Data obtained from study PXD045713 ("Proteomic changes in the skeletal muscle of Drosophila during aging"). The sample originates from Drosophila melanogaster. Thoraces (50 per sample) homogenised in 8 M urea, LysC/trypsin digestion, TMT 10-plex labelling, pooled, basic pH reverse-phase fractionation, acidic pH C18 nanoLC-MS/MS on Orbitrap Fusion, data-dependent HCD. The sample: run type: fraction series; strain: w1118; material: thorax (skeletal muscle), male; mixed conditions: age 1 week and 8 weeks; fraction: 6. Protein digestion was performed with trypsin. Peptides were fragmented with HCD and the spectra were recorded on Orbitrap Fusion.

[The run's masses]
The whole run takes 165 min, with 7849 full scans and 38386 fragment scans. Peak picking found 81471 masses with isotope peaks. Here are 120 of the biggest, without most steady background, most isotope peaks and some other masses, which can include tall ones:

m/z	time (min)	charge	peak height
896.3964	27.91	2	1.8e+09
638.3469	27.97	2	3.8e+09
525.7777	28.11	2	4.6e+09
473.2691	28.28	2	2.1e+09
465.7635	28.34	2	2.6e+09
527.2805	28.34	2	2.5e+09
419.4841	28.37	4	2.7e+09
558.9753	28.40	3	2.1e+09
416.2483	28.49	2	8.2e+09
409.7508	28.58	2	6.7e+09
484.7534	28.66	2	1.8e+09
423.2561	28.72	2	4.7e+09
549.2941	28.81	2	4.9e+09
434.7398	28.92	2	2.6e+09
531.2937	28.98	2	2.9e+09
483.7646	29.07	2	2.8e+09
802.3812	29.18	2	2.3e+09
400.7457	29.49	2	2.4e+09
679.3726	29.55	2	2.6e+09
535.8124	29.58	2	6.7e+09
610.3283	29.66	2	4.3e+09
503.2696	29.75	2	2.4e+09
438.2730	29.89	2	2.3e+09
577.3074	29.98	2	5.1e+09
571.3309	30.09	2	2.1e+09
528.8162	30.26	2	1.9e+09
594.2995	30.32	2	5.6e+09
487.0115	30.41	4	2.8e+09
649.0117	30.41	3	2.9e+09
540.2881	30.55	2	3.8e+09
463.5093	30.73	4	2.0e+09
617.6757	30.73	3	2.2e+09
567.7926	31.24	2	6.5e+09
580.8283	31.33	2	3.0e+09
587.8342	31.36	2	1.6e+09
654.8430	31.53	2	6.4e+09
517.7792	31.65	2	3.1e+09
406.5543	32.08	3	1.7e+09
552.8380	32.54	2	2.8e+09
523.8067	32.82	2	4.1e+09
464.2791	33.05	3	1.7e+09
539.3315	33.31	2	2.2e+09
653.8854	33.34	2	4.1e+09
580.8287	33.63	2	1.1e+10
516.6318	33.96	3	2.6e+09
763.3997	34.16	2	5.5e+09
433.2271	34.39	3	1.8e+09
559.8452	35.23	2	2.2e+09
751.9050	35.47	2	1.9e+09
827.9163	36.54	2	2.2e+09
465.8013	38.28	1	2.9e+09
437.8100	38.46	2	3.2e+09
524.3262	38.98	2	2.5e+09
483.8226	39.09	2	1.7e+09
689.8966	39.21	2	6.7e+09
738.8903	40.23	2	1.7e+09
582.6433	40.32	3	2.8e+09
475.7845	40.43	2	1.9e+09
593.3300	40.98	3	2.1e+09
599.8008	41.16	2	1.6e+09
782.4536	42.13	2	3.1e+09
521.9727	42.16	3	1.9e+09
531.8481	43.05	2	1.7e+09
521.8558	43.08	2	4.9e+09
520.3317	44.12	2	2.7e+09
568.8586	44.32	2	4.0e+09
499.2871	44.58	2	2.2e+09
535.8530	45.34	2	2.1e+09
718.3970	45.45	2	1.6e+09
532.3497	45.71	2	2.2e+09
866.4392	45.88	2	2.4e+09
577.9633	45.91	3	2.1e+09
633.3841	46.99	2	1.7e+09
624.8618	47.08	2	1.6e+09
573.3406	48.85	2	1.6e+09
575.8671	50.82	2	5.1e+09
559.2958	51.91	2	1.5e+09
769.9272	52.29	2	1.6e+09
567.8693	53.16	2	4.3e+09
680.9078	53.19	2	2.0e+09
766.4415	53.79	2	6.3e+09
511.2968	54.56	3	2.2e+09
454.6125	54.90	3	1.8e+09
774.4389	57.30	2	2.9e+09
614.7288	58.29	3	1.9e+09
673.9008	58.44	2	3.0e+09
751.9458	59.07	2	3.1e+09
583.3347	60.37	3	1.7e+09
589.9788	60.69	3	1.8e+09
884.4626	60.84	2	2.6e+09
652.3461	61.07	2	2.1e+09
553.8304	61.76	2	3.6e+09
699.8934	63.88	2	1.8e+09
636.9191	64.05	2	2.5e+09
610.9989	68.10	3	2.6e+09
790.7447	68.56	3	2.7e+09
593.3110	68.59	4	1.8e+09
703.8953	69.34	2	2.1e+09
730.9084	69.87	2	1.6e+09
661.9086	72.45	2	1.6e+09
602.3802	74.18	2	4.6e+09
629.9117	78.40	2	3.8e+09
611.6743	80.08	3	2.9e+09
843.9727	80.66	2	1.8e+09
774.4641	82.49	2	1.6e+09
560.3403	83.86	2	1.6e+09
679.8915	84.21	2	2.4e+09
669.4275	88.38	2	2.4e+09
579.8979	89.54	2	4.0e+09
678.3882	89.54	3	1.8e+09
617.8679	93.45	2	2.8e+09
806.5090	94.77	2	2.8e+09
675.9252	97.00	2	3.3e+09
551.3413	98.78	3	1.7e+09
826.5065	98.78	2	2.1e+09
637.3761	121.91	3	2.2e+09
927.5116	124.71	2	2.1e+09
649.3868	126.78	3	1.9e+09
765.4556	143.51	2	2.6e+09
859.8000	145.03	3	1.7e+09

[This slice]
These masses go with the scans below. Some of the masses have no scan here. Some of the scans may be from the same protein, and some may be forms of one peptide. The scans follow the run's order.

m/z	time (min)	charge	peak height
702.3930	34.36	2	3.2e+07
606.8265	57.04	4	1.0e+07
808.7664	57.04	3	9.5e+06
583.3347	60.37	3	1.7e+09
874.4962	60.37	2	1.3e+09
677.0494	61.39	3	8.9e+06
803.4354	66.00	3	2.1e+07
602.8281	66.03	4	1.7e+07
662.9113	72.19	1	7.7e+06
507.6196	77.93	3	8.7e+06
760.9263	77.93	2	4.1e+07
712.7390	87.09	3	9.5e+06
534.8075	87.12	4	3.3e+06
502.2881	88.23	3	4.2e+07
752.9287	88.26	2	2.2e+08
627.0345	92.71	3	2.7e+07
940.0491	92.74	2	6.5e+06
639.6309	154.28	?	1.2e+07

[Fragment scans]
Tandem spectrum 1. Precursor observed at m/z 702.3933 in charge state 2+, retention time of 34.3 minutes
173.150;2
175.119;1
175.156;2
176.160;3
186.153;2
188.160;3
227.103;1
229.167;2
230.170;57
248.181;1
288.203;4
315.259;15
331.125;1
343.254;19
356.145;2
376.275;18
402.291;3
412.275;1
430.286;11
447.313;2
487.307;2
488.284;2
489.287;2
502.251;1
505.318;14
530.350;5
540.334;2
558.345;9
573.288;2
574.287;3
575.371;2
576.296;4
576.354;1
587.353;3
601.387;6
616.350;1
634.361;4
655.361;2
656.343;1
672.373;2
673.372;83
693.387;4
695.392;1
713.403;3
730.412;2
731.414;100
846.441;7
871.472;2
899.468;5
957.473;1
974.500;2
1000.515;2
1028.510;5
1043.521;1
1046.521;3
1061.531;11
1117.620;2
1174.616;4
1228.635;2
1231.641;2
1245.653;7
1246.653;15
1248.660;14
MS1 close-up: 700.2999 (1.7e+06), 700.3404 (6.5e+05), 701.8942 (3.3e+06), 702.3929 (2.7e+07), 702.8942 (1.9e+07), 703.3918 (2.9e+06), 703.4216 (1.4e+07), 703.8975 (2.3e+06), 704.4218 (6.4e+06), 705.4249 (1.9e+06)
Interpretation: (tmt)-LSQDPEEK(tmt), 99%
Source protein: FI11325p (Dmel\CG5567, Q9VVL5)
Identified fragments: 227.103 [int PE] | 230.170 [tag ion] | 315.259 [a1] | 331.125 [int SQD] | 343.254 [b1] | 356.145 [int PEE] | 376.275 [y1] | 402.291 [a2] | 412.275 [b2-H2O] | 430.286 [b2] | 487.307 [y2-H2O] | 505.318 [y2] | 530.350 [a3] | 540.334 [b3-H2O] | 558.345 [b3] | 616.350 [y3-H2O] | 634.361 [y3] | 655.361 [b4-H2O] | 656.343 [b4-NH3] | 673.372 [b4] | 693.387 [p-H2O++] | 713.403 [y4-H2O] | 731.414 [y4] | 846.441 [y5] | 871.472 [a6] | 899.468 [b6] | 957.473 [y6-NH3] | 974.500 [y6] | 1000.515 [a7] | 1028.510 [b7] | 1043.521 [y7-H2O] | 1061.531 [y7]

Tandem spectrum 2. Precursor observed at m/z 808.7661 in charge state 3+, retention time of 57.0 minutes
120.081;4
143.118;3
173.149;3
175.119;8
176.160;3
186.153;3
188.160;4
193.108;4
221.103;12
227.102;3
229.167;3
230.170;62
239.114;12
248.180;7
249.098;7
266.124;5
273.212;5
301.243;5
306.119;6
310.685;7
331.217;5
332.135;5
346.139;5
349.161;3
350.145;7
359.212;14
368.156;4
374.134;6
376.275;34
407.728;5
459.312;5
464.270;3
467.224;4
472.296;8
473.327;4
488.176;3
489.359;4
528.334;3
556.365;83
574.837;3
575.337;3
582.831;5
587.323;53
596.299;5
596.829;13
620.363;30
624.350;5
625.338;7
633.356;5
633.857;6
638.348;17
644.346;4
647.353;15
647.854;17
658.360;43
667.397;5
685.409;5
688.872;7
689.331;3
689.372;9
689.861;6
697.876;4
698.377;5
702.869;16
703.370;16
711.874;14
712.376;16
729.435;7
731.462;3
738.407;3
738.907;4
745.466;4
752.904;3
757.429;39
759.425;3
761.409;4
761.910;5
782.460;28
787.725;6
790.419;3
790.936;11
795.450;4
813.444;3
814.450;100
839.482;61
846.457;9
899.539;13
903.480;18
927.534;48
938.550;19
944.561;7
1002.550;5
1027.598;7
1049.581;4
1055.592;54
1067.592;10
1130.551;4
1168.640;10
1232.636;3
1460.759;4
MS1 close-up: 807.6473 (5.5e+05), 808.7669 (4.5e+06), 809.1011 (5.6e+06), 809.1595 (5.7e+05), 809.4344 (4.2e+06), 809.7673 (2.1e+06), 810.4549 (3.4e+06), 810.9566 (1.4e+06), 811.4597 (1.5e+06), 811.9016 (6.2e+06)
Interpretation: (tmt)-ELDAVGIQHTEVGPEPM(ox)K(tmt), 98%
Source protein: FI11325p (Dmel\CG5567, Q9VVL5)
Identified fragments: 221.103 [int HT-H2O] | 227.102 [int PE] | 230.170 [tag ion] | 239.114 [int HT] | 266.124 [int QH] | 310.685 [y3++] | 331.217 [a1] | 350.145 [int HTE-H2O] | 359.212 [b1] | 368.156 [int HTE] | 376.275 [y1] | 459.312 [y2-CH4SO] | 467.224 [int HTEV] | 472.296 [b2] | 556.365 [y3-CH4SO] | 587.323 [b3] | 596.829 [b9++] | 620.363 [y3] | 638.348 [b10-H2O++] | 647.353 [b10++] | 647.854 [b10++ 13C] | 658.360 [b4] | 685.409 [y4-CH4SO] | 702.869 [b11-H2O++] | 703.370 [b11-H2O++ 13C] | 711.874 [b11++] | 712.376 [b11++ 13C] | 729.435 [a5] | 757.429 [b5] | 761.409 [b12++] | 761.910 [b12++ 13C] | 782.460 [y5-CH4SO] | 814.450 [b6] | 839.482 [y6-CH4SO] | 846.457 [y5] | 899.539 [a7] | 903.480 [y6] | 927.534 [b7] | 938.550 [y7-CH4SO] | 1002.550 [y7] | 1027.598 [a8] | 1055.592 [b8] | 1067.592 [y8-CH4SO] | 1168.640 [y9-CH4SO] | 1232.636 [y9]

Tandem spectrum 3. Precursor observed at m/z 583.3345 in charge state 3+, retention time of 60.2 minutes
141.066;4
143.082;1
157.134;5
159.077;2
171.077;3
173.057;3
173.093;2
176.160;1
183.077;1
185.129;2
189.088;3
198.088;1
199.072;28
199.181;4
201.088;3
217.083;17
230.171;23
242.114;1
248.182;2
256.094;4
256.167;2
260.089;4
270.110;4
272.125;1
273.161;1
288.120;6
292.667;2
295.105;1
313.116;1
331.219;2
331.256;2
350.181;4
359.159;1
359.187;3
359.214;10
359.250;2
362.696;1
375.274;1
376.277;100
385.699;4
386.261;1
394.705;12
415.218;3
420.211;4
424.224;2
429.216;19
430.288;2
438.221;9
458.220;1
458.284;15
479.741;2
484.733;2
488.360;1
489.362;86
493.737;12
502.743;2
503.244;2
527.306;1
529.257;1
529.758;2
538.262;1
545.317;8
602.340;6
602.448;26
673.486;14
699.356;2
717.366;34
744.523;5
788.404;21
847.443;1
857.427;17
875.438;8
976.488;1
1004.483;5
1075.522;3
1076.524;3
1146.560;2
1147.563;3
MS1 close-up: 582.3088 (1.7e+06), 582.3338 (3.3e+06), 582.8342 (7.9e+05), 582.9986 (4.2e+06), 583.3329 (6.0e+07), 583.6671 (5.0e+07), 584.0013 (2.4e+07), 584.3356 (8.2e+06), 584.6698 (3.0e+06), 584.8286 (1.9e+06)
Interpretation: (tmt)-EVSGDASEAALLK(tmt), 99%
Source protein: Sodium/potassium-transporting ATPase subunit alpha (Atpalpha, P13607)
Identified fragments: 141.066 [int AS-H2O] | 143.082 [int AA] | 157.134 [int AL-CO] | 159.077 [int AS] | 173.057 [int GD] | 173.093 [int EA-CO] | 183.077 [int EA-H2O] | 185.129 [int AL] | 189.088 [int SE-CO] | 199.072 [int SE-H2O] | 201.088 [int EA] | 217.083 [int SE] | 230.171 [tag ion] | 256.167 [int AAL] | 260.089 [int SGD] | 270.110 [int ASE-H2O] | 272.125 [int EAA] | 288.120 [int ASE] | 331.219 [a1] | 359.159 [int VSGD] | 359.214 [b1] | 359.250 [y1-NH3] | 376.277 [y1] | 430.288 [a2] | 458.284 [b2] | 489.362 [y2] | 527.306 [b3-H2O] | 545.317 [b3] | 602.340 [b4] | 602.448 [y3] | 673.486 [y4] | 699.356 [b5-H2O] | 717.366 [b5] | 744.523 [y5] | 788.404 [b6] | 847.443 [a7] | 857.427 [b7-H2O] | 875.438 [b7] | 976.488 [a8] | 1004.483 [b8] | 1075.522 [b9] | 1076.524 [b9 13C] | 1146.560 [b10] | 1147.563 [b10 13C]

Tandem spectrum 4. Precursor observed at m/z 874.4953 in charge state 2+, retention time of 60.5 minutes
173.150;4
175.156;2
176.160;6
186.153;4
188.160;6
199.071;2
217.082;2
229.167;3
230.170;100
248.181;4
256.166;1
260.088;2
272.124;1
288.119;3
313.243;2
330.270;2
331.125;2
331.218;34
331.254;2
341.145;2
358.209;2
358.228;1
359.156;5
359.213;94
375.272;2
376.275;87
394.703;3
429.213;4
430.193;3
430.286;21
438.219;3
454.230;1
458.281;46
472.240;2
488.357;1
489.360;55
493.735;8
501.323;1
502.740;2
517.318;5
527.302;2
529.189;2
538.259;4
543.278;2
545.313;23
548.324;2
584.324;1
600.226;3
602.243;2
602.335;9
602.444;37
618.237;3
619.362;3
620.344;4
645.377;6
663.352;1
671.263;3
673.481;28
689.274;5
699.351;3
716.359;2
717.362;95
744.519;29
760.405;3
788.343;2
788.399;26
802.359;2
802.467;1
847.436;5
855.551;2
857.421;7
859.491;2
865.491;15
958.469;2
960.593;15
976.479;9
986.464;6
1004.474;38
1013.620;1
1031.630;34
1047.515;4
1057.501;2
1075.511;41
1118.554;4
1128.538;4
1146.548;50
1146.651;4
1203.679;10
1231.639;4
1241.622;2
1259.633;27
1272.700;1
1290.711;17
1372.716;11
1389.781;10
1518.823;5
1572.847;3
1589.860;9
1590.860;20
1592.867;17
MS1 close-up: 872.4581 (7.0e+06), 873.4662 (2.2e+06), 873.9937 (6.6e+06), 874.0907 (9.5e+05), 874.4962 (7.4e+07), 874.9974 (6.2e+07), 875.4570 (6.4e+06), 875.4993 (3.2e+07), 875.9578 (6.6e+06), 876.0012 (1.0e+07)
The same neutral mass as scan 3, at another charge and at about the same time. The peaks in common include that scan's b8, b9, b10, y1, y2, y3, y4 and y5.
Interpretation: (tmt)-EVSGDASEAALLK(tmt), 99%
Source protein: Sodium/potassium-transporting ATPase subunit alpha (Atpalpha, P13607)
Identified fragments: 199.071 [int SE-H2O] | 217.082 [int SE] | 230.170 [tag ion] | 256.166 [int AAL] | 260.088 [int SGD] | 272.124 [int EAA] | 288.119 [int ASE] | 331.125 [int SGDA] | 331.218 [a1] | 359.156 [int VSGD] | 359.213 [b1] | 376.275 [y1] | 430.286 [a2] | 458.281 [b2] | 489.360 [y2] | 517.318 [a3] | 527.302 [b3-H2O] | 545.313 [b3] | 584.324 [b4-H2O] | 602.335 [b4] | 602.444 [y3] | 673.481 [y4] | 699.351 [b5-H2O] | 717.362 [b5] | 744.519 [y5] | 760.405 [a6] | 788.399 [b6] | 855.551 [y6-H2O] | 857.421 [b7-H2O] | 865.491 [p-H2O++] | 960.593 [y7] | 976.479 [a8] | 986.464 [b8-H2O] | 1004.474 [b8] | 1013.620 [y8-H2O] | 1031.630 [y8] | 1047.515 [a9] | 1057.501 [b9-H2O] | 1075.511 [b9] | 1118.554 [a10] | 1128.538 [b10-H2O] | 1146.548 [b10] | 1146.651 [y9] | 1203.679 [y10] | 1231.639 [a11] | 1241.622 [b11-H2O] | 1259.633 [b11] | 1272.700 [y11-H2O] | 1290.711 [y11] | 1372.716 [b12] | 1389.781 [y12]

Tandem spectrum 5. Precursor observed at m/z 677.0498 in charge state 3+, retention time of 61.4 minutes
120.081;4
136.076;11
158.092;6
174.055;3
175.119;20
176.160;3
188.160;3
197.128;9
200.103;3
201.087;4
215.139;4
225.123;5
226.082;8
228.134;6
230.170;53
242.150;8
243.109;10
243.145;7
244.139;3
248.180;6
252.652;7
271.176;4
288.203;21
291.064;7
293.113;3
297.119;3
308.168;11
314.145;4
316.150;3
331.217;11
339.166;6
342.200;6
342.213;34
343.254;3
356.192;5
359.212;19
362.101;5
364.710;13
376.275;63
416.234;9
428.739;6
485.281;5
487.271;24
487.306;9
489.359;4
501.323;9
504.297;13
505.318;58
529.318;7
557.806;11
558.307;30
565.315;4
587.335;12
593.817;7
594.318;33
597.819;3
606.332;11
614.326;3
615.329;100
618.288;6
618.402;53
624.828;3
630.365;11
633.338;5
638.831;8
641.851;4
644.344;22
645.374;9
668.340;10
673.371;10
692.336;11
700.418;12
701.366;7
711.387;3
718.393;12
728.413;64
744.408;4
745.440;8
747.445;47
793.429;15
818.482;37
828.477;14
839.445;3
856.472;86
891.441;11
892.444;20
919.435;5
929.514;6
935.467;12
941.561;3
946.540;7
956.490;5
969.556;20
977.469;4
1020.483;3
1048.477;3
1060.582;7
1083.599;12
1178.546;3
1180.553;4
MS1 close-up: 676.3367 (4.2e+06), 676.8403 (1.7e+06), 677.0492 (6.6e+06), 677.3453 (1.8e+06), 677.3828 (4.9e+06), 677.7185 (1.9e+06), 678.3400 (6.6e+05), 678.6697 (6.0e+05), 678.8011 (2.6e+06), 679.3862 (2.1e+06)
Interpretation: (tmt)-EQQLQLNQAELEK(tmt), 99%
Source protein: Golgi microtubule-associated protein, isoform D (Gmap, A0A4D6K5M0)
Identified fragments: 200.103 [int QA] | 201.087 [int AE] | 228.134 [int LN] | 230.170 [tag ion] | 242.150 [int QL] | 243.109 [int NQ] | 314.145 [int NQA] | 331.217 [a1] | 356.192 [int QLN] | 359.212 [b1] | 376.275 [y1] | 487.271 [b2] | 487.306 [y2-H2O] | 505.318 [y2] | 587.335 [y8++] | 615.329 [b3] | 618.402 [y3] | 700.418 [a4] | 711.387 [b4-NH3] | 728.413 [b4] | 747.445 [y4] | 818.482 [y5] | 828.477 [a5] | 839.445 [b5-NH3] | 856.472 [b5] | 929.514 [y6-NH3] | 941.561 [a6] | 946.540 [y6] | 969.556 [b6] | 1060.582 [y7] | 1083.599 [b7]

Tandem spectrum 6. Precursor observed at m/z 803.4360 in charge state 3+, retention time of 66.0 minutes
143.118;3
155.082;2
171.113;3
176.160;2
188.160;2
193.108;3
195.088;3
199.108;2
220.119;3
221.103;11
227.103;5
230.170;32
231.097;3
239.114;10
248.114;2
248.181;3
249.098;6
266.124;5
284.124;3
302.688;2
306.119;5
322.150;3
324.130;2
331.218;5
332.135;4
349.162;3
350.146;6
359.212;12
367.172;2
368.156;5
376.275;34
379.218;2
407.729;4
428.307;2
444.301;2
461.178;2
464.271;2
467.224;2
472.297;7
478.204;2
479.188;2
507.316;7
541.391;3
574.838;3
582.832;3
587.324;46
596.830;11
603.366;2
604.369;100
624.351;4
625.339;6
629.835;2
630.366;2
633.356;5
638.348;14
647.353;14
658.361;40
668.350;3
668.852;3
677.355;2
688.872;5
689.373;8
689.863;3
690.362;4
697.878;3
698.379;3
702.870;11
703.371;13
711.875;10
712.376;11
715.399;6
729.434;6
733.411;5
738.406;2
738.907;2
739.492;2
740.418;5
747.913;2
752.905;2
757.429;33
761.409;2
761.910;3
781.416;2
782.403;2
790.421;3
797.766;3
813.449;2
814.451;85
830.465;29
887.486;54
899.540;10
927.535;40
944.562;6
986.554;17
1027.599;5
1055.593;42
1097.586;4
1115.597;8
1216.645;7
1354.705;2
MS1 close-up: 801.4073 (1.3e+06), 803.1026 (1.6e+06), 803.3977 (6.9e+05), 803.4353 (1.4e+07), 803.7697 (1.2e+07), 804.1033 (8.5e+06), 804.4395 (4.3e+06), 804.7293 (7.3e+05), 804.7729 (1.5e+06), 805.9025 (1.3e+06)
Against scan 2, the neutral mass is about 15.99 Da lighter. The peaks in common include that scan's b6, b7, b8, b9++, b10++, b11++, b12++ and y1. Moved by the same mass, divided by the ion's charge: scan 2's y3 to 604.369, y3++ to 302.688, y5 to 830.465, y6 to 887.486, y7 to 986.554.
Interpretation: (tmt)-ELDAVGIQHTEVGPEPMK(tmt), 99%
Source protein: FI11325p (Dmel\CG5567, Q9VVL5)
Identified fragments: 143.118 [int AV-CO] | 155.082 [int GP] | 171.113 [int AV] | 199.108 [int PE-CO] | 221.103 [int HT-H2O] | 227.103 [int PE] | 230.170 [tag ion] | 231.097 [int TE] | 239.114 [int HT] | 266.124 [int QH] | 284.124 [int GPE] | 302.688 [y3++] | 331.218 [a1] | 349.162 [int QHT-H2O] | 350.146 [int HTE-H2O] | 359.212 [b1] | 367.172 [int QHT] | 368.156 [int HTE] | 376.275 [y1] | 444.301 [a2] | 467.224 [int HTEV] | 472.297 [b2] | 507.316 [y2] | 587.324 [b3] | 596.830 [b9++] | 604.369 [y3] | 630.366 [a4] | 638.348 [b10-H2O++] | 647.353 [b10++] | 658.361 [b4] | 668.350 [y10-H2O++] | 668.852 [y10-H2O++ 13C] | 677.355 [y10++] | 702.870 [b11-H2O++] | 703.371 [b11-H2O++ 13C] | 711.875 [b11++] | 712.376 [b11++ 13C] | 715.399 [y4-H2O] | 729.434 [a5] | 733.411 [y4] | 757.429 [b5] | 761.409 [b12++] | 761.910 [b12++ 13C] | 797.766 [p-NH3+++] | 814.451 [b6] | 830.465 [y5] | 887.486 [y6] | 899.540 [a7] | 927.535 [b7] | 986.554 [y7] | 1027.599 [a8] | 1055.593 [b8] | 1097.586 [y8-H2O] | 1115.597 [y8] | 1216.645 [y9]

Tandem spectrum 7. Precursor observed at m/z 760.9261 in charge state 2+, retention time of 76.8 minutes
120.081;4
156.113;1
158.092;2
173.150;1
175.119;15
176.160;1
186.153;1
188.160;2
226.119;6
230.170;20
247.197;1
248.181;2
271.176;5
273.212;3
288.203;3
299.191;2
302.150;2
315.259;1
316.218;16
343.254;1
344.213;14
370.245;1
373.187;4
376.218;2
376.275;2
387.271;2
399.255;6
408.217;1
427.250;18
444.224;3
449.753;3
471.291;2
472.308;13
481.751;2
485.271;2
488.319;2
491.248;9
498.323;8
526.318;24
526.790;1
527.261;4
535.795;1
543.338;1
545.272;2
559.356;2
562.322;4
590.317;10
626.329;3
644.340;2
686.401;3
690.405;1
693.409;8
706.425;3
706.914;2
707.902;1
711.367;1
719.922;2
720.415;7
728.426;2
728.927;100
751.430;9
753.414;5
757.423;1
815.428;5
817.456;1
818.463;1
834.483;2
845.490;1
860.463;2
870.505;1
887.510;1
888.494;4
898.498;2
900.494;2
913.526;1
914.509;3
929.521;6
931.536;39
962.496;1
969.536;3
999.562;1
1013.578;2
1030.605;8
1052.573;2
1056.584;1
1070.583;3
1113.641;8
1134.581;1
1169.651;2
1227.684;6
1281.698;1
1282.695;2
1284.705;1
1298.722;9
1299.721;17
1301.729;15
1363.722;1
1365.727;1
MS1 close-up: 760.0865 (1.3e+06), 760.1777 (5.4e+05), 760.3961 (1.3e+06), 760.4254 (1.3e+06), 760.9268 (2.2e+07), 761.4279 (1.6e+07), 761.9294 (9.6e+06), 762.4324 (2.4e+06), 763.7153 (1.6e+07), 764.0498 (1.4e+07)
Interpretation: (tmt)-NM(ox)VPQFATVIR, 99%
Source protein: Sodium/potassium-transporting ATPase subunit alpha (Atpalpha, P13607)
Identified fragments: 120.081 [imm. F] | 158.092 [y1-NH3] | 175.119 [y1] | 230.170 [tag ion] | 271.176 [y2-NH3] | 288.203 [y2] | 316.218 [a1] | 344.213 [b1] | 370.245 [y3-NH3] | 373.187 [int PQF] | 387.271 [y3] | 427.250 [b2-CH4SO] | 444.224 [int PQFA] | 471.291 [y4-NH3] | 488.319 [y4] | 491.248 [b2] | 526.318 [b3-CH4SO] | 545.272 [int PQFAT] | 559.356 [y5] | 562.322 [a3] | 590.317 [b3] | 644.340 [int PQFATV] | 706.425 [y6] | 728.927 [p-CH4SO++] | 751.430 [b5-CH4SO] | 815.428 [b5] | 817.456 [y7-NH3] | 818.463 [y7-NH3 13C] | 834.483 [y7] | 898.498 [b6-CH4SO] | 913.526 [y8-H2O] | 914.509 [y8-NH3] | 931.536 [y8] | 962.496 [b6] | 969.536 [b7-CH4SO] | 1013.578 [y9-NH3] | 1030.605 [y9] | 1070.583 [b8-CH4SO] | 1113.641 [y10-CH4SO] | 1134.581 [b8] | 1169.651 [b9-CH4SO]

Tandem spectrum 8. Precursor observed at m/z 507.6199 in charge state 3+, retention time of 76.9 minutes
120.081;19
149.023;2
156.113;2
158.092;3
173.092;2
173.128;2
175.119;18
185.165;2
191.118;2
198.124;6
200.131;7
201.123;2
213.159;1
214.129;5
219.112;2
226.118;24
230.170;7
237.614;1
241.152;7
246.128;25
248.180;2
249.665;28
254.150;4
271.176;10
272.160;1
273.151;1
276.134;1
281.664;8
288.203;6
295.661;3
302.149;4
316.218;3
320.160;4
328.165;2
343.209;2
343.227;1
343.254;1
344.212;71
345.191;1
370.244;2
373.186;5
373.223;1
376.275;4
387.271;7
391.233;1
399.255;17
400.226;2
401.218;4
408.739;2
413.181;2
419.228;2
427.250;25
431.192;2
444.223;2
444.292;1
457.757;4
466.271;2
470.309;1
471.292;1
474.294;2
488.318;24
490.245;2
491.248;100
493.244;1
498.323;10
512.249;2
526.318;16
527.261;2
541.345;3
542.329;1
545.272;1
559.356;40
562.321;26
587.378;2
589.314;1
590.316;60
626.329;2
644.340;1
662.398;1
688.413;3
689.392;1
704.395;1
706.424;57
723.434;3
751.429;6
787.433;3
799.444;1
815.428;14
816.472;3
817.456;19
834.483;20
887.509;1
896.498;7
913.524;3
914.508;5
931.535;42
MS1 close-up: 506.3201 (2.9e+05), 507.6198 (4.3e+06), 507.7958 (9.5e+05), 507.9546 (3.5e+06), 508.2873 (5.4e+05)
The same neutral mass as scan 7, in a different charge state and at about the same time. The peaks in common include scan 7's y1, y2, y3, y4, y5, y6, y7 and y8.
Interpretation: (tmt)-NM(ox)VPQFATVIR, 99%
Source protein: Sodium/potassium-transporting ATPase subunit alpha (Atpalpha, P13607)
Identified fragments: 120.081 [imm. F] | 158.092 [y1-NH3] | 173.092 [int AT] | 173.128 [int TV-CO] | 175.119 [y1] | 185.165 [int VI-CO] | 191.118 [int FA-CO] | 198.124 [int PQ-CO] | 201.123 [int TV] | 213.159 [int VI] | 219.112 [int FA] | 226.118 [int PQ] | 230.170 [tag ion] | 254.150 [int ATV-H2O] | 271.176 [y2-NH3] | 272.160 [int ATV] | 276.134 [int QF] | 288.203 [y2] | 302.149 [int FAT-H2O] | 316.218 [a1] | 320.160 [int FAT] | 344.212 [b1] | 370.244 [y3-NH3] | 373.186 [int PQF] | 387.271 [y3] | 408.739 [y7-H2O++] | 419.228 [int FATV] | 427.250 [b2-CH4SO] | 444.223 [int PQFA] | 457.757 [y8-NH3++] | 466.271 [y8++] | 470.309 [y4-H2O] | 471.292 [y4-NH3] | 488.318 [y4] | 491.248 [b2] | 526.318 [b3-CH4SO] | 541.345 [y5-H2O] | 542.329 [y5-NH3] | 545.272 [int PQFAT] | 559.356 [y5] | 562.321 [a3] | 590.316 [b3] | 644.340 [int PQFATV] | 688.413 [y6-H2O] | 689.392 [y6-NH3] | 706.424 [y6] | 751.429 [b5-CH4SO] | 787.433 [a5] | 815.428 [b5] | 816.472 [y7-H2O] | 817.456 [y7-NH3] | 834.483 [y7] | 913.524 [y8-H2O] | 914.508 [y8-NH3] | 931.535 [y8]

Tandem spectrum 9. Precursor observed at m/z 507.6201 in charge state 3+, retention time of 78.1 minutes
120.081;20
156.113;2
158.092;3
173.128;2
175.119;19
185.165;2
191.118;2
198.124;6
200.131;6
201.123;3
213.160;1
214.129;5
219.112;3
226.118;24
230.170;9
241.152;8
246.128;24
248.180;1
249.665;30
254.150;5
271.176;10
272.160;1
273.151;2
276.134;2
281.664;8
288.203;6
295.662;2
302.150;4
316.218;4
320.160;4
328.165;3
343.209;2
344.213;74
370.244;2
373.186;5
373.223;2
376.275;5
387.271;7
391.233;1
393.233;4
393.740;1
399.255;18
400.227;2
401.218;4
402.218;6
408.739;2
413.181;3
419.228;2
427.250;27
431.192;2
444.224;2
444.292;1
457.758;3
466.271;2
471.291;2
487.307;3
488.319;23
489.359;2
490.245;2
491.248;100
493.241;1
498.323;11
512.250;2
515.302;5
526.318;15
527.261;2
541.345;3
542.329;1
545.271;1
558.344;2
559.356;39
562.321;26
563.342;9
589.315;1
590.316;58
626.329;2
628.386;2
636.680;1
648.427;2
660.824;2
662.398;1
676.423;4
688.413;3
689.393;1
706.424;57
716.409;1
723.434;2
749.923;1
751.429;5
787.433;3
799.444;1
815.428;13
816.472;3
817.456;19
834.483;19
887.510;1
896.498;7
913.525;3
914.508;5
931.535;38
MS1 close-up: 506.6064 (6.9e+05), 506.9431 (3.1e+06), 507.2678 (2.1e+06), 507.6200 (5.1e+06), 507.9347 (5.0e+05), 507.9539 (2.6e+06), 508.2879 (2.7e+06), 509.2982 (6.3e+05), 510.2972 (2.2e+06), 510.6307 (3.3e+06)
The same precursor as scan 8. The peaks in common include scan 8's y2, y3, y4, y5, y6, y7, y8 and y8++.
Interpretation: (tmt)-NM(ox)VPQFATVIR, 99%
Source protein: Sodium/potassium-transporting ATPase subunit alpha (Atpalpha, P13607)
Identified fragments: 120.081 [imm. F] | 158.092 [y1-NH3] | 173.128 [int TV-CO] | 175.119 [y1] | 185.165 [int VI-CO] | 191.118 [int FA-CO] | 198.124 [int PQ-CO] | 201.123 [int TV] | 213.160 [int VI] | 219.112 [int FA] | 226.118 [int PQ] | 230.170 [tag ion] | 254.150 [int ATV-H2O] | 271.176 [y2-NH3] | 272.160 [int ATV] | 276.134 [int QF] | 288.203 [y2] | 302.150 [int FAT-H2O] | 316.218 [a1] | 320.160 [int FAT] | 344.213 [b1] | 370.244 [y3-NH3] | 373.186 [int PQF] | 387.271 [y3] | 408.739 [y7-H2O++] | 419.228 [int FATV] | 427.250 [b2-CH4SO] | 444.224 [int PQFA] | 457.758 [y8-NH3++] | 466.271 [y8++] | 471.291 [y4-NH3] | 488.319 [y4] | 491.248 [b2] | 526.318 [b3-CH4SO] | 541.345 [y5-H2O] | 542.329 [y5-NH3] | 545.271 [int PQFAT] | 559.356 [y5] | 562.321 [a3] | 590.316 [b3] | 688.413 [y6-H2O] | 689.393 [y6-NH3] | 706.424 [y6] | 751.429 [b5-CH4SO] | 787.433 [a5] | 815.428 [b5] | 816.472 [y7-H2O] | 817.456 [y7-NH3] | 834.483 [y7] | 913.525 [y8-H2O] | 914.508 [y8-NH3] | 931.535 [y8]

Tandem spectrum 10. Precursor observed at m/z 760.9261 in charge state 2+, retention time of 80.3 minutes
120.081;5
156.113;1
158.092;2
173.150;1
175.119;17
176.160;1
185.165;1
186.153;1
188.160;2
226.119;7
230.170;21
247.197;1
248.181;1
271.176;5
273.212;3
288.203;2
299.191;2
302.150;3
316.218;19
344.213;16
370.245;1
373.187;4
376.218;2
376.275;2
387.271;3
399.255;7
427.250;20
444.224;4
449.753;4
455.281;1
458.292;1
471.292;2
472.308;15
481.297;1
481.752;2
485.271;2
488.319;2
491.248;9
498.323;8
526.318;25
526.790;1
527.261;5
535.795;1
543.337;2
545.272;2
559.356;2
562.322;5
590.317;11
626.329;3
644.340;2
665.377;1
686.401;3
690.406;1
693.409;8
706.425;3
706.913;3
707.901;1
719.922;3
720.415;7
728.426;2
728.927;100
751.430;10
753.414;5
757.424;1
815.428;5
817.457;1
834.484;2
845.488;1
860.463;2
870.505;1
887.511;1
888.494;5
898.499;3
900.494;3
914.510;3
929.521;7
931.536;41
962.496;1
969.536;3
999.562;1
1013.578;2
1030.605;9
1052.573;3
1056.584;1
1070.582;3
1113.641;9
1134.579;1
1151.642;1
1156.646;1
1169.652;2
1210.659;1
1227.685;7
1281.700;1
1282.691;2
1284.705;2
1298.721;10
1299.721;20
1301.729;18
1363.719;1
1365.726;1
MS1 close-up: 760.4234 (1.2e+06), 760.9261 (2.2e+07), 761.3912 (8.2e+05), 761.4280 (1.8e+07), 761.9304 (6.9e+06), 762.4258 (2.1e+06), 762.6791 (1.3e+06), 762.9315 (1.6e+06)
Same precursor as scan 7, but 4 min later. Recurring here: that scan's y2, y3, y4, y5, y6, y7, y8 and y9.
Interpretation: (tmt)-NM(ox)VPQFATVIR, 99%
Source protein: Sodium/potassium-transporting ATPase subunit alpha (Atpalpha, P13607)
Identified fragments: 120.081 [imm. F] | 158.092 [y1-NH3] | 175.119 [y1] | 230.170 [tag ion] | 271.176 [y2-NH3] | 288.203 [y2] | 316.218 [a1] | 344.213 [b1] | 370.245 [y3-NH3] | 373.187 [int PQF] | 387.271 [y3] | 427.250 [b2-CH4SO] | 444.224 [int PQFA] | 471.292 [y4-NH3] | 488.319 [y4] | 491.248 [b2] | 526.318 [b3-CH4SO] | 545.272 [int PQFAT] | 559.356 [y5] | 562.322 [a3] | 590.317 [b3] | 644.340 [int PQFATV] | 706.425 [y6] | 728.927 [p-CH4SO++] | 751.430 [b5-CH4SO] | 815.428 [b5] | 817.457 [y7-NH3] | 834.484 [y7] | 898.499 [b6-CH4SO] | 914.510 [y8-NH3] | 931.536 [y8] | 962.496 [b6] | 969.536 [b7-CH4SO] | 1013.578 [y9-NH3] | 1030.605 [y9] | 1070.582 [b8-CH4SO] | 1113.641 [y10-CH4SO] | 1134.579 [b8] | 1169.652 [b9-CH4SO]

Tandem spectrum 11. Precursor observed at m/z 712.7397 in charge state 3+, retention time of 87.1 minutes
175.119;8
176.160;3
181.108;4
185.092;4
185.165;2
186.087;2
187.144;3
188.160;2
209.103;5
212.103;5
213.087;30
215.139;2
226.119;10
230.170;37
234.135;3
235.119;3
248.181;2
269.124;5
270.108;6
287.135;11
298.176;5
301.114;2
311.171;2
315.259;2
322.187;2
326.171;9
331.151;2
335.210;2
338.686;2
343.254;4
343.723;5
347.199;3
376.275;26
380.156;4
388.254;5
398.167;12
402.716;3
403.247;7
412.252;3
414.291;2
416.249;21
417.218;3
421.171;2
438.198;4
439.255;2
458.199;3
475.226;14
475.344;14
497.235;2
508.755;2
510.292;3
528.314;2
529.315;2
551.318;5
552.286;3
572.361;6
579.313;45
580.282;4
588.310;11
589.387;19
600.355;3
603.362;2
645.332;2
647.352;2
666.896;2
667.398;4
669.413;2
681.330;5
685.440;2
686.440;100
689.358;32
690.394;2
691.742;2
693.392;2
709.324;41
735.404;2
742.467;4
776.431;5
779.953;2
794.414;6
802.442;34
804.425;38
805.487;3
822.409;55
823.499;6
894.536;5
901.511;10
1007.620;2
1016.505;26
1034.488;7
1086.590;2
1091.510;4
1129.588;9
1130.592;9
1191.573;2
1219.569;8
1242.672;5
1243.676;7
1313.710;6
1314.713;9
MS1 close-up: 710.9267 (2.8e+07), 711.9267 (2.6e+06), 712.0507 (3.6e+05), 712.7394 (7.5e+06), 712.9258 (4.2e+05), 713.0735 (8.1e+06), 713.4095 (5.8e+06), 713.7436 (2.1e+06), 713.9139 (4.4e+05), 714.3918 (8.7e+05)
Interpretation: (tmt)-WYPQPDILAHPNVK(tmt), 99%
Source protein: UDP-glucuronosyltransferase (Ugt86Dd-RB, C6TP53)
Identified fragments: 181.108 [int AH-CO] | 185.092 [int PD-CO] | 209.103 [int AH] | 212.103 [int PN] | 213.087 [int PD] | 226.119 [int PQ] | 230.170 [tag ion] | 235.119 [int HP] | 311.171 [int PNV] | 322.187 [int LAH] | 326.171 [int PDI] | 335.210 [y4-NH3++] | 343.723 [y4++] | 376.275 [y1] | 388.254 [a1] | 412.252 [y5++] | 416.249 [b1] | 438.198 [int PQPD] | 439.255 [y6-NH3++] | 475.344 [y2] | 510.292 [int PDILA] | 551.318 [a2] | 572.361 [y3-NH3] | 579.313 [b2] | 589.387 [y3] | 647.352 [int PDILAH] | 666.896 [y10++] | 667.398 [y10++ 13C] | 669.413 [y4-NH3] | 686.440 [y4] | 776.431 [a4] | 804.425 [b4] | 823.499 [y5] | 894.536 [y6] | 1007.620 [y7] | 1016.505 [b6] | 1129.588 [b7] | 1130.592 [b7 13C] | 1242.672 [b8] | 1243.676 [b8 13C] | 1313.710 [b9] | 1314.713 [b9 13C]

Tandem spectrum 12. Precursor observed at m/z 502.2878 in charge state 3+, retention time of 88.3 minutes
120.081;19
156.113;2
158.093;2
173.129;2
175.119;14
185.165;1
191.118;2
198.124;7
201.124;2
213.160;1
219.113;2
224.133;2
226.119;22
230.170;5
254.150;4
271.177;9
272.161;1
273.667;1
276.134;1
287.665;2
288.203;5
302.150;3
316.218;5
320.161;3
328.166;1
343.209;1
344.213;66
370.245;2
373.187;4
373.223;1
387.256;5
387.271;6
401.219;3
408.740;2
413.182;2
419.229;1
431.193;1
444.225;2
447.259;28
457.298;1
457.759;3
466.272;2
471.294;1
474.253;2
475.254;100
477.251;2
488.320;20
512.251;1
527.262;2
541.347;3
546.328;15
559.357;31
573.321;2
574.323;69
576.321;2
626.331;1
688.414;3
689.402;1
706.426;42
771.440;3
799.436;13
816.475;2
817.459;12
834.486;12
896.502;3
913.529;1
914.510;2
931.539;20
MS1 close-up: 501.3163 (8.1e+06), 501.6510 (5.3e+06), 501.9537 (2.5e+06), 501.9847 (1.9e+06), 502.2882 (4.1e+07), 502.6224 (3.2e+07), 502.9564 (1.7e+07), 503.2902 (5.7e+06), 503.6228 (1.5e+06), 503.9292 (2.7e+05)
Relative to scan 7, the neutral mass is about 16.00 Da lighter. Recurring here: scan 7's y1, y2, y3, y4, y5, y6, y7 and y8. Shifted by that mass: scan 7's b2 to 475.254, b3 to 574.323, b5 to 799.436.
Interpretation: (tmt)-NMVPQFATVIR, 99%
Source protein: Sodium/potassium-transporting ATPase subunit alpha (Atpalpha, P13607)
Identified fragments: 120.081 [imm. F] | 158.093 [y1-NH3] | 173.129 [int TV-CO] | 175.119 [y1] | 185.165 [int VI-CO] | 191.118 [int FA-CO] | 198.124 [int PQ-CO] | 201.124 [int TV] | 213.160 [int VI] | 219.113 [int FA] | 226.119 [int PQ] | 230.170 [tag ion] | 254.150 [int ATV-H2O] | 271.177 [y2-NH3] | 272.161 [int ATV] | 276.134 [int QF] | 288.203 [y2] | 302.150 [int FAT-H2O] | 316.218 [a1] | 320.161 [int FAT] | 344.213 [b1] | 370.245 [y3-NH3] | 373.187 [int PQF] | 387.271 [y3] | 408.740 [y7-H2O++] | 419.229 [int FATV] | 444.225 [int PQFA] | 447.259 [a2] | 457.759 [y8-NH3++] | 466.272 [y8++] | 471.294 [y4-NH3] | 475.254 [b2] | 488.320 [y4] | 541.347 [y5-H2O] | 546.328 [a3] | 559.357 [y5] | 574.323 [b3] | 688.414 [y6-H2O] | 689.402 [y6-NH3] | 706.426 [y6] | 771.440 [a5] | 799.436 [b5] | 816.475 [y7-H2O] | 817.459 [y7-NH3] | 834.486 [y7] | 913.529 [y8-H2O] | 914.510 [y8-NH3] | 931.539 [y8]

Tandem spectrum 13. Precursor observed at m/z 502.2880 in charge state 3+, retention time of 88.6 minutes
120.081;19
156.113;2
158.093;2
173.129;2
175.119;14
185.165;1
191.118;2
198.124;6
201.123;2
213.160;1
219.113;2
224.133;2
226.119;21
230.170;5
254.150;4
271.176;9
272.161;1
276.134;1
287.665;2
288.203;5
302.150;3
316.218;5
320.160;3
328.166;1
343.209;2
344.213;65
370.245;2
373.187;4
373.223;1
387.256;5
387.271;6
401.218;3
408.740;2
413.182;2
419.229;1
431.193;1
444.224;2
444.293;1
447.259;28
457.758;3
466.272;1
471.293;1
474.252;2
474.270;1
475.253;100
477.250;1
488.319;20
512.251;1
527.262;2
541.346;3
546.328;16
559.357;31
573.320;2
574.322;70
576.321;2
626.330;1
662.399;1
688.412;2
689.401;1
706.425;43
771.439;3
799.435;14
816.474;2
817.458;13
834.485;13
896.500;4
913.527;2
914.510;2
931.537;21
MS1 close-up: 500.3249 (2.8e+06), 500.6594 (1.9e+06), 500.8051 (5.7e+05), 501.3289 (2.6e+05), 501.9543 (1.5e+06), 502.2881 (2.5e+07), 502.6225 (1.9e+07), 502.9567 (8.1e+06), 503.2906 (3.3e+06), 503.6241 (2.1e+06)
The same precursor as scan 12 and at about the same time. The peaks in common include scan 12's y2, y3, y4, y5, y6, y7, y8 and y8++.
Interpretation: (tmt)-NMVPQFATVIR, 99%
Source protein: Sodium/potassium-transporting ATPase subunit alpha (Atpalpha, P13607)
Identified fragments: 120.081 [imm. F] | 158.093 [y1-NH3] | 173.129 [int TV-CO] | 175.119 [y1] | 185.165 [int VI-CO] | 191.118 [int FA-CO] | 198.124 [int PQ-CO] | 201.123 [int TV] | 213.160 [int VI] | 219.113 [int FA] | 226.119 [int PQ] | 230.170 [tag ion] | 254.150 [int ATV-H2O] | 271.176 [y2-NH3] | 272.161 [int ATV] | 276.134 [int QF] | 288.203 [y2] | 302.150 [int FAT-H2O] | 316.218 [a1] | 320.160 [int FAT] | 344.213 [b1] | 370.245 [y3-NH3] | 373.187 [int PQF] | 387.271 [y3] | 408.740 [y7-H2O++] | 419.229 [int FATV] | 444.224 [int PQFA] | 447.259 [a2] | 457.758 [y8-NH3++] | 466.272 [y8++] | 471.293 [y4-NH3] | 475.253 [b2] | 488.319 [y4] | 541.346 [y5-H2O] | 546.328 [a3] | 559.357 [y5] | 574.322 [b3] | 688.412 [y6-H2O] | 689.401 [y6-NH3] | 706.425 [y6] | 771.439 [a5] | 799.435 [b5] | 816.474 [y7-H2O] | 817.458 [y7-NH3] | 834.485 [y7] | 913.527 [y8-H2O] | 914.510 [y8-NH3] | 931.537 [y8]

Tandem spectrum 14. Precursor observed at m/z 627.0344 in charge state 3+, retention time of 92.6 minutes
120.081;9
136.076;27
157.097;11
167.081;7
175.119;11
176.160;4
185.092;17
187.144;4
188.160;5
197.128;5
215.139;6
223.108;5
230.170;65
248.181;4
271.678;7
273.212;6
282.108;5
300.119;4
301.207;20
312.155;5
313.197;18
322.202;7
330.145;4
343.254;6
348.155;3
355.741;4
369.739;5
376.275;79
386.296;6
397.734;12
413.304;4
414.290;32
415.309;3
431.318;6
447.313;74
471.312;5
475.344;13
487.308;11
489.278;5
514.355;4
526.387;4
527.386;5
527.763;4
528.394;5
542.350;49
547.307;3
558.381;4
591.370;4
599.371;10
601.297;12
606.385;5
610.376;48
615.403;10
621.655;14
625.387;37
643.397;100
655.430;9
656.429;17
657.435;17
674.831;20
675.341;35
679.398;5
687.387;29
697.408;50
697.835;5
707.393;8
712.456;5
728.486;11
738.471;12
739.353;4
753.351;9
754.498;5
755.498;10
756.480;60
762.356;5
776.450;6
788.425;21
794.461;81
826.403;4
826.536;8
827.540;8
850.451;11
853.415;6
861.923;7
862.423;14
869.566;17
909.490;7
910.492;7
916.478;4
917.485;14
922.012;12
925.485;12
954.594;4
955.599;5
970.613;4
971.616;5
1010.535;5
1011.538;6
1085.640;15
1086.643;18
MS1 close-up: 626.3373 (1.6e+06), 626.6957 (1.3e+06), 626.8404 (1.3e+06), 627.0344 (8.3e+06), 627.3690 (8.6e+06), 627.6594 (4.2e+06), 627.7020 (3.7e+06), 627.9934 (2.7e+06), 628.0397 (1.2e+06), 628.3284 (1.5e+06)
Interpretation: (tmt)-AIQTLLTDPSYAK(tmt), 99%
Source protein: UDP-glucuronosyltransferase (Ugt86Dd-RB, C6TP53)
Identified fragments: 136.076 [imm. Y] | 157.097 [int PS-CO] | 167.081 [int PS-H2O] | 185.092 [int PS] | 187.144 [int TL-CO] | 197.128 [int TL-H2O] | 215.139 [int TL] | 230.170 [tag ion] | 273.212 [a1] | 282.108 [int DPS-H2O] | 300.119 [int DPS] | 301.207 [b1] | 330.145 [int PSY-H2O] | 348.155 [int PSY] | 376.275 [y1] | 386.296 [a2] | 397.734 [y5++] | 414.290 [b2] | 447.313 [y2] | 489.278 [y11+++] | 514.355 [a3] | 542.350 [b3] | 610.376 [y3] | 615.403 [a4] | 625.387 [b4-H2O] | 643.397 [b4] | 679.398 [y4-H2O] | 697.408 [y4] | 728.486 [a5] | 738.471 [b5-H2O] | 756.480 [b5] | 776.450 [y5-H2O] | 794.461 [y5] | 869.566 [b6] | 909.490 [y6] | 910.492 [y6 13C] | 970.613 [b7] | 971.616 [b7 13C] | 1010.535 [y7] | 1011.538 [y7 13C] | 1085.640 [b8] | 1086.643 [b8 13C]

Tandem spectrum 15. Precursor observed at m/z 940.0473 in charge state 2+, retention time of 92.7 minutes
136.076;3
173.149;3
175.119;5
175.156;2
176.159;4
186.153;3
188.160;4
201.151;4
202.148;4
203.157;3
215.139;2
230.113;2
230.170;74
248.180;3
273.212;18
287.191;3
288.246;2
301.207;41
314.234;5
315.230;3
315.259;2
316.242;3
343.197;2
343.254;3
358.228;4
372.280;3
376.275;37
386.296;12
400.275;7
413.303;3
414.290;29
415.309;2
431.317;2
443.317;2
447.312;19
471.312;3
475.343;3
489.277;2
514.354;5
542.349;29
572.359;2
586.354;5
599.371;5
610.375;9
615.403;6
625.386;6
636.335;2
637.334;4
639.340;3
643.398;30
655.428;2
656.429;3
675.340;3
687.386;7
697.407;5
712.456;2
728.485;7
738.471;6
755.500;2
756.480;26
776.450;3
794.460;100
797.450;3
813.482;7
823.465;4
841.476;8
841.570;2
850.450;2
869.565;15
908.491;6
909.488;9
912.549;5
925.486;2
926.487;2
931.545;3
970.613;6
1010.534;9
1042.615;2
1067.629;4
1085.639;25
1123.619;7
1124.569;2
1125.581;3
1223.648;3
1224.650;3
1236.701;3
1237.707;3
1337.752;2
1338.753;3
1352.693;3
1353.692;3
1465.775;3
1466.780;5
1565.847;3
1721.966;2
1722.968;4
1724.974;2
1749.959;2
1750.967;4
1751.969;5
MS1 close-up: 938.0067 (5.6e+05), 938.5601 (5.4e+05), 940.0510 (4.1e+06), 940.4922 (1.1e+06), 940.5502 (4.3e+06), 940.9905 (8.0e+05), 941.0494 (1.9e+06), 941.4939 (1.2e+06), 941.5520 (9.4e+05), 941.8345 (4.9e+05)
Same neutral mass as scan 14, at another charge and at about the same time. The peaks in common include scan 14's b8, y1, y2, y3, y4, y5, y6 and y7.
Interpretation: (tmt)-AIQTLLTDPSYAK(tmt), 99%
Source protein: UDP-glucuronosyltransferase (Ugt86Dd-RB, C6TP53)
Identified fragments: 136.076 [imm. Y] | 215.139 [int TL] | 230.113 [int QT] | 230.170 [tag ion] | 273.212 [a1] | 301.207 [b1] | 343.197 [int IQT] | 376.275 [y1] | 386.296 [a2] | 414.290 [b2] | 447.312 [y2] | 514.354 [a3] | 542.349 [b3] | 610.375 [y3] | 615.403 [a4] | 625.386 [b4-H2O] | 643.398 [b4] | 697.407 [y4] | 728.485 [a5] | 738.471 [b5-H2O] | 756.480 [b5] | 776.450 [y5-H2O] | 794.460 [y5] | 841.570 [a6] | 869.565 [b6] | 909.488 [y6] | 970.613 [b7] | 1010.534 [y7] | 1067.629 [b8-H2O] | 1085.639 [b8] | 1123.619 [y8] | 1236.701 [y9] | 1237.707 [y9 13C] | 1337.752 [y10] | 1338.753 [y10 13C]

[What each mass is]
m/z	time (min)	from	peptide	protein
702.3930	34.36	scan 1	(tmt)-LSQDPEEK(tmt)	FI11325p (Q9VVL5)
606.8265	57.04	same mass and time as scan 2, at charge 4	(tmt)-ELDAVGIQHTEVGPEPM(ox)K(tmt)	FI11325p (Q9VVL5)
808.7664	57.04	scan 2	(tmt)-ELDAVGIQHTEVGPEPM(ox)K(tmt)	FI11325p (Q9VVL5)
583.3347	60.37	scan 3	(tmt)-EVSGDASEAALLK(tmt)	Atpalpha
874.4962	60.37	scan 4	(tmt)-EVSGDASEAALLK(tmt)	Atpalpha
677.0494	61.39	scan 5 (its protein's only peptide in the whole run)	(tmt)-EQQLQLNQAELEK(tmt)	Gmap (rests on one peptide)
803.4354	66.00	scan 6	(tmt)-ELDAVGIQHTEVGPEPMK(tmt)	FI11325p (Q9VVL5)
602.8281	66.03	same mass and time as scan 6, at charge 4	(tmt)-ELDAVGIQHTEVGPEPMK(tmt)	FI11325p (Q9VVL5)
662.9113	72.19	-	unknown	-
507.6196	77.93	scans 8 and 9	(tmt)-NM(ox)VPQFATVIR	Atpalpha
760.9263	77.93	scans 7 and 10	(tmt)-NM(ox)VPQFATVIR	Atpalpha
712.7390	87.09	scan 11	(tmt)-WYPQPDILAHPNVK(tmt)	Ugt86Dd-RB
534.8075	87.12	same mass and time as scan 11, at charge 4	(tmt)-WYPQPDILAHPNVK(tmt)	Ugt86Dd-RB
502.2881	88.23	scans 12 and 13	(tmt)-NMVPQFATVIR	Atpalpha
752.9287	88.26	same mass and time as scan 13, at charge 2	(tmt)-NMVPQFATVIR	Atpalpha
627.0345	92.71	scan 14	(tmt)-AIQTLLTDPSYAK(tmt)	Ugt86Dd-RB
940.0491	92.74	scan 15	(tmt)-AIQTLLTDPSYAK(tmt)	Ugt86Dd-RB
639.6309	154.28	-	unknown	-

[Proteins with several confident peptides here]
- Scans 1, 2 and 6: 2 peptides of FI11325p (Dmel\CG5567, Q9VVL5). These scans cover residues 135-152 and 297-304 of its 330 residues.
- Scans 3, 4, 7, 8, 9, 10, 12 and 13: 2 peptides of Sodium/potassium-transporting ATPase subunit alpha (Atpalpha, P13607). These scans cover residues 181-191 and 464-476 of its 1041 residues.
- Scans 11, 14 and 15: 2 peptides of UDP-glucuronosyltransferase (Ugt86Dd-RB, C6TP53). These scans cover residues 345-358 and 417-429 of its 521 residues.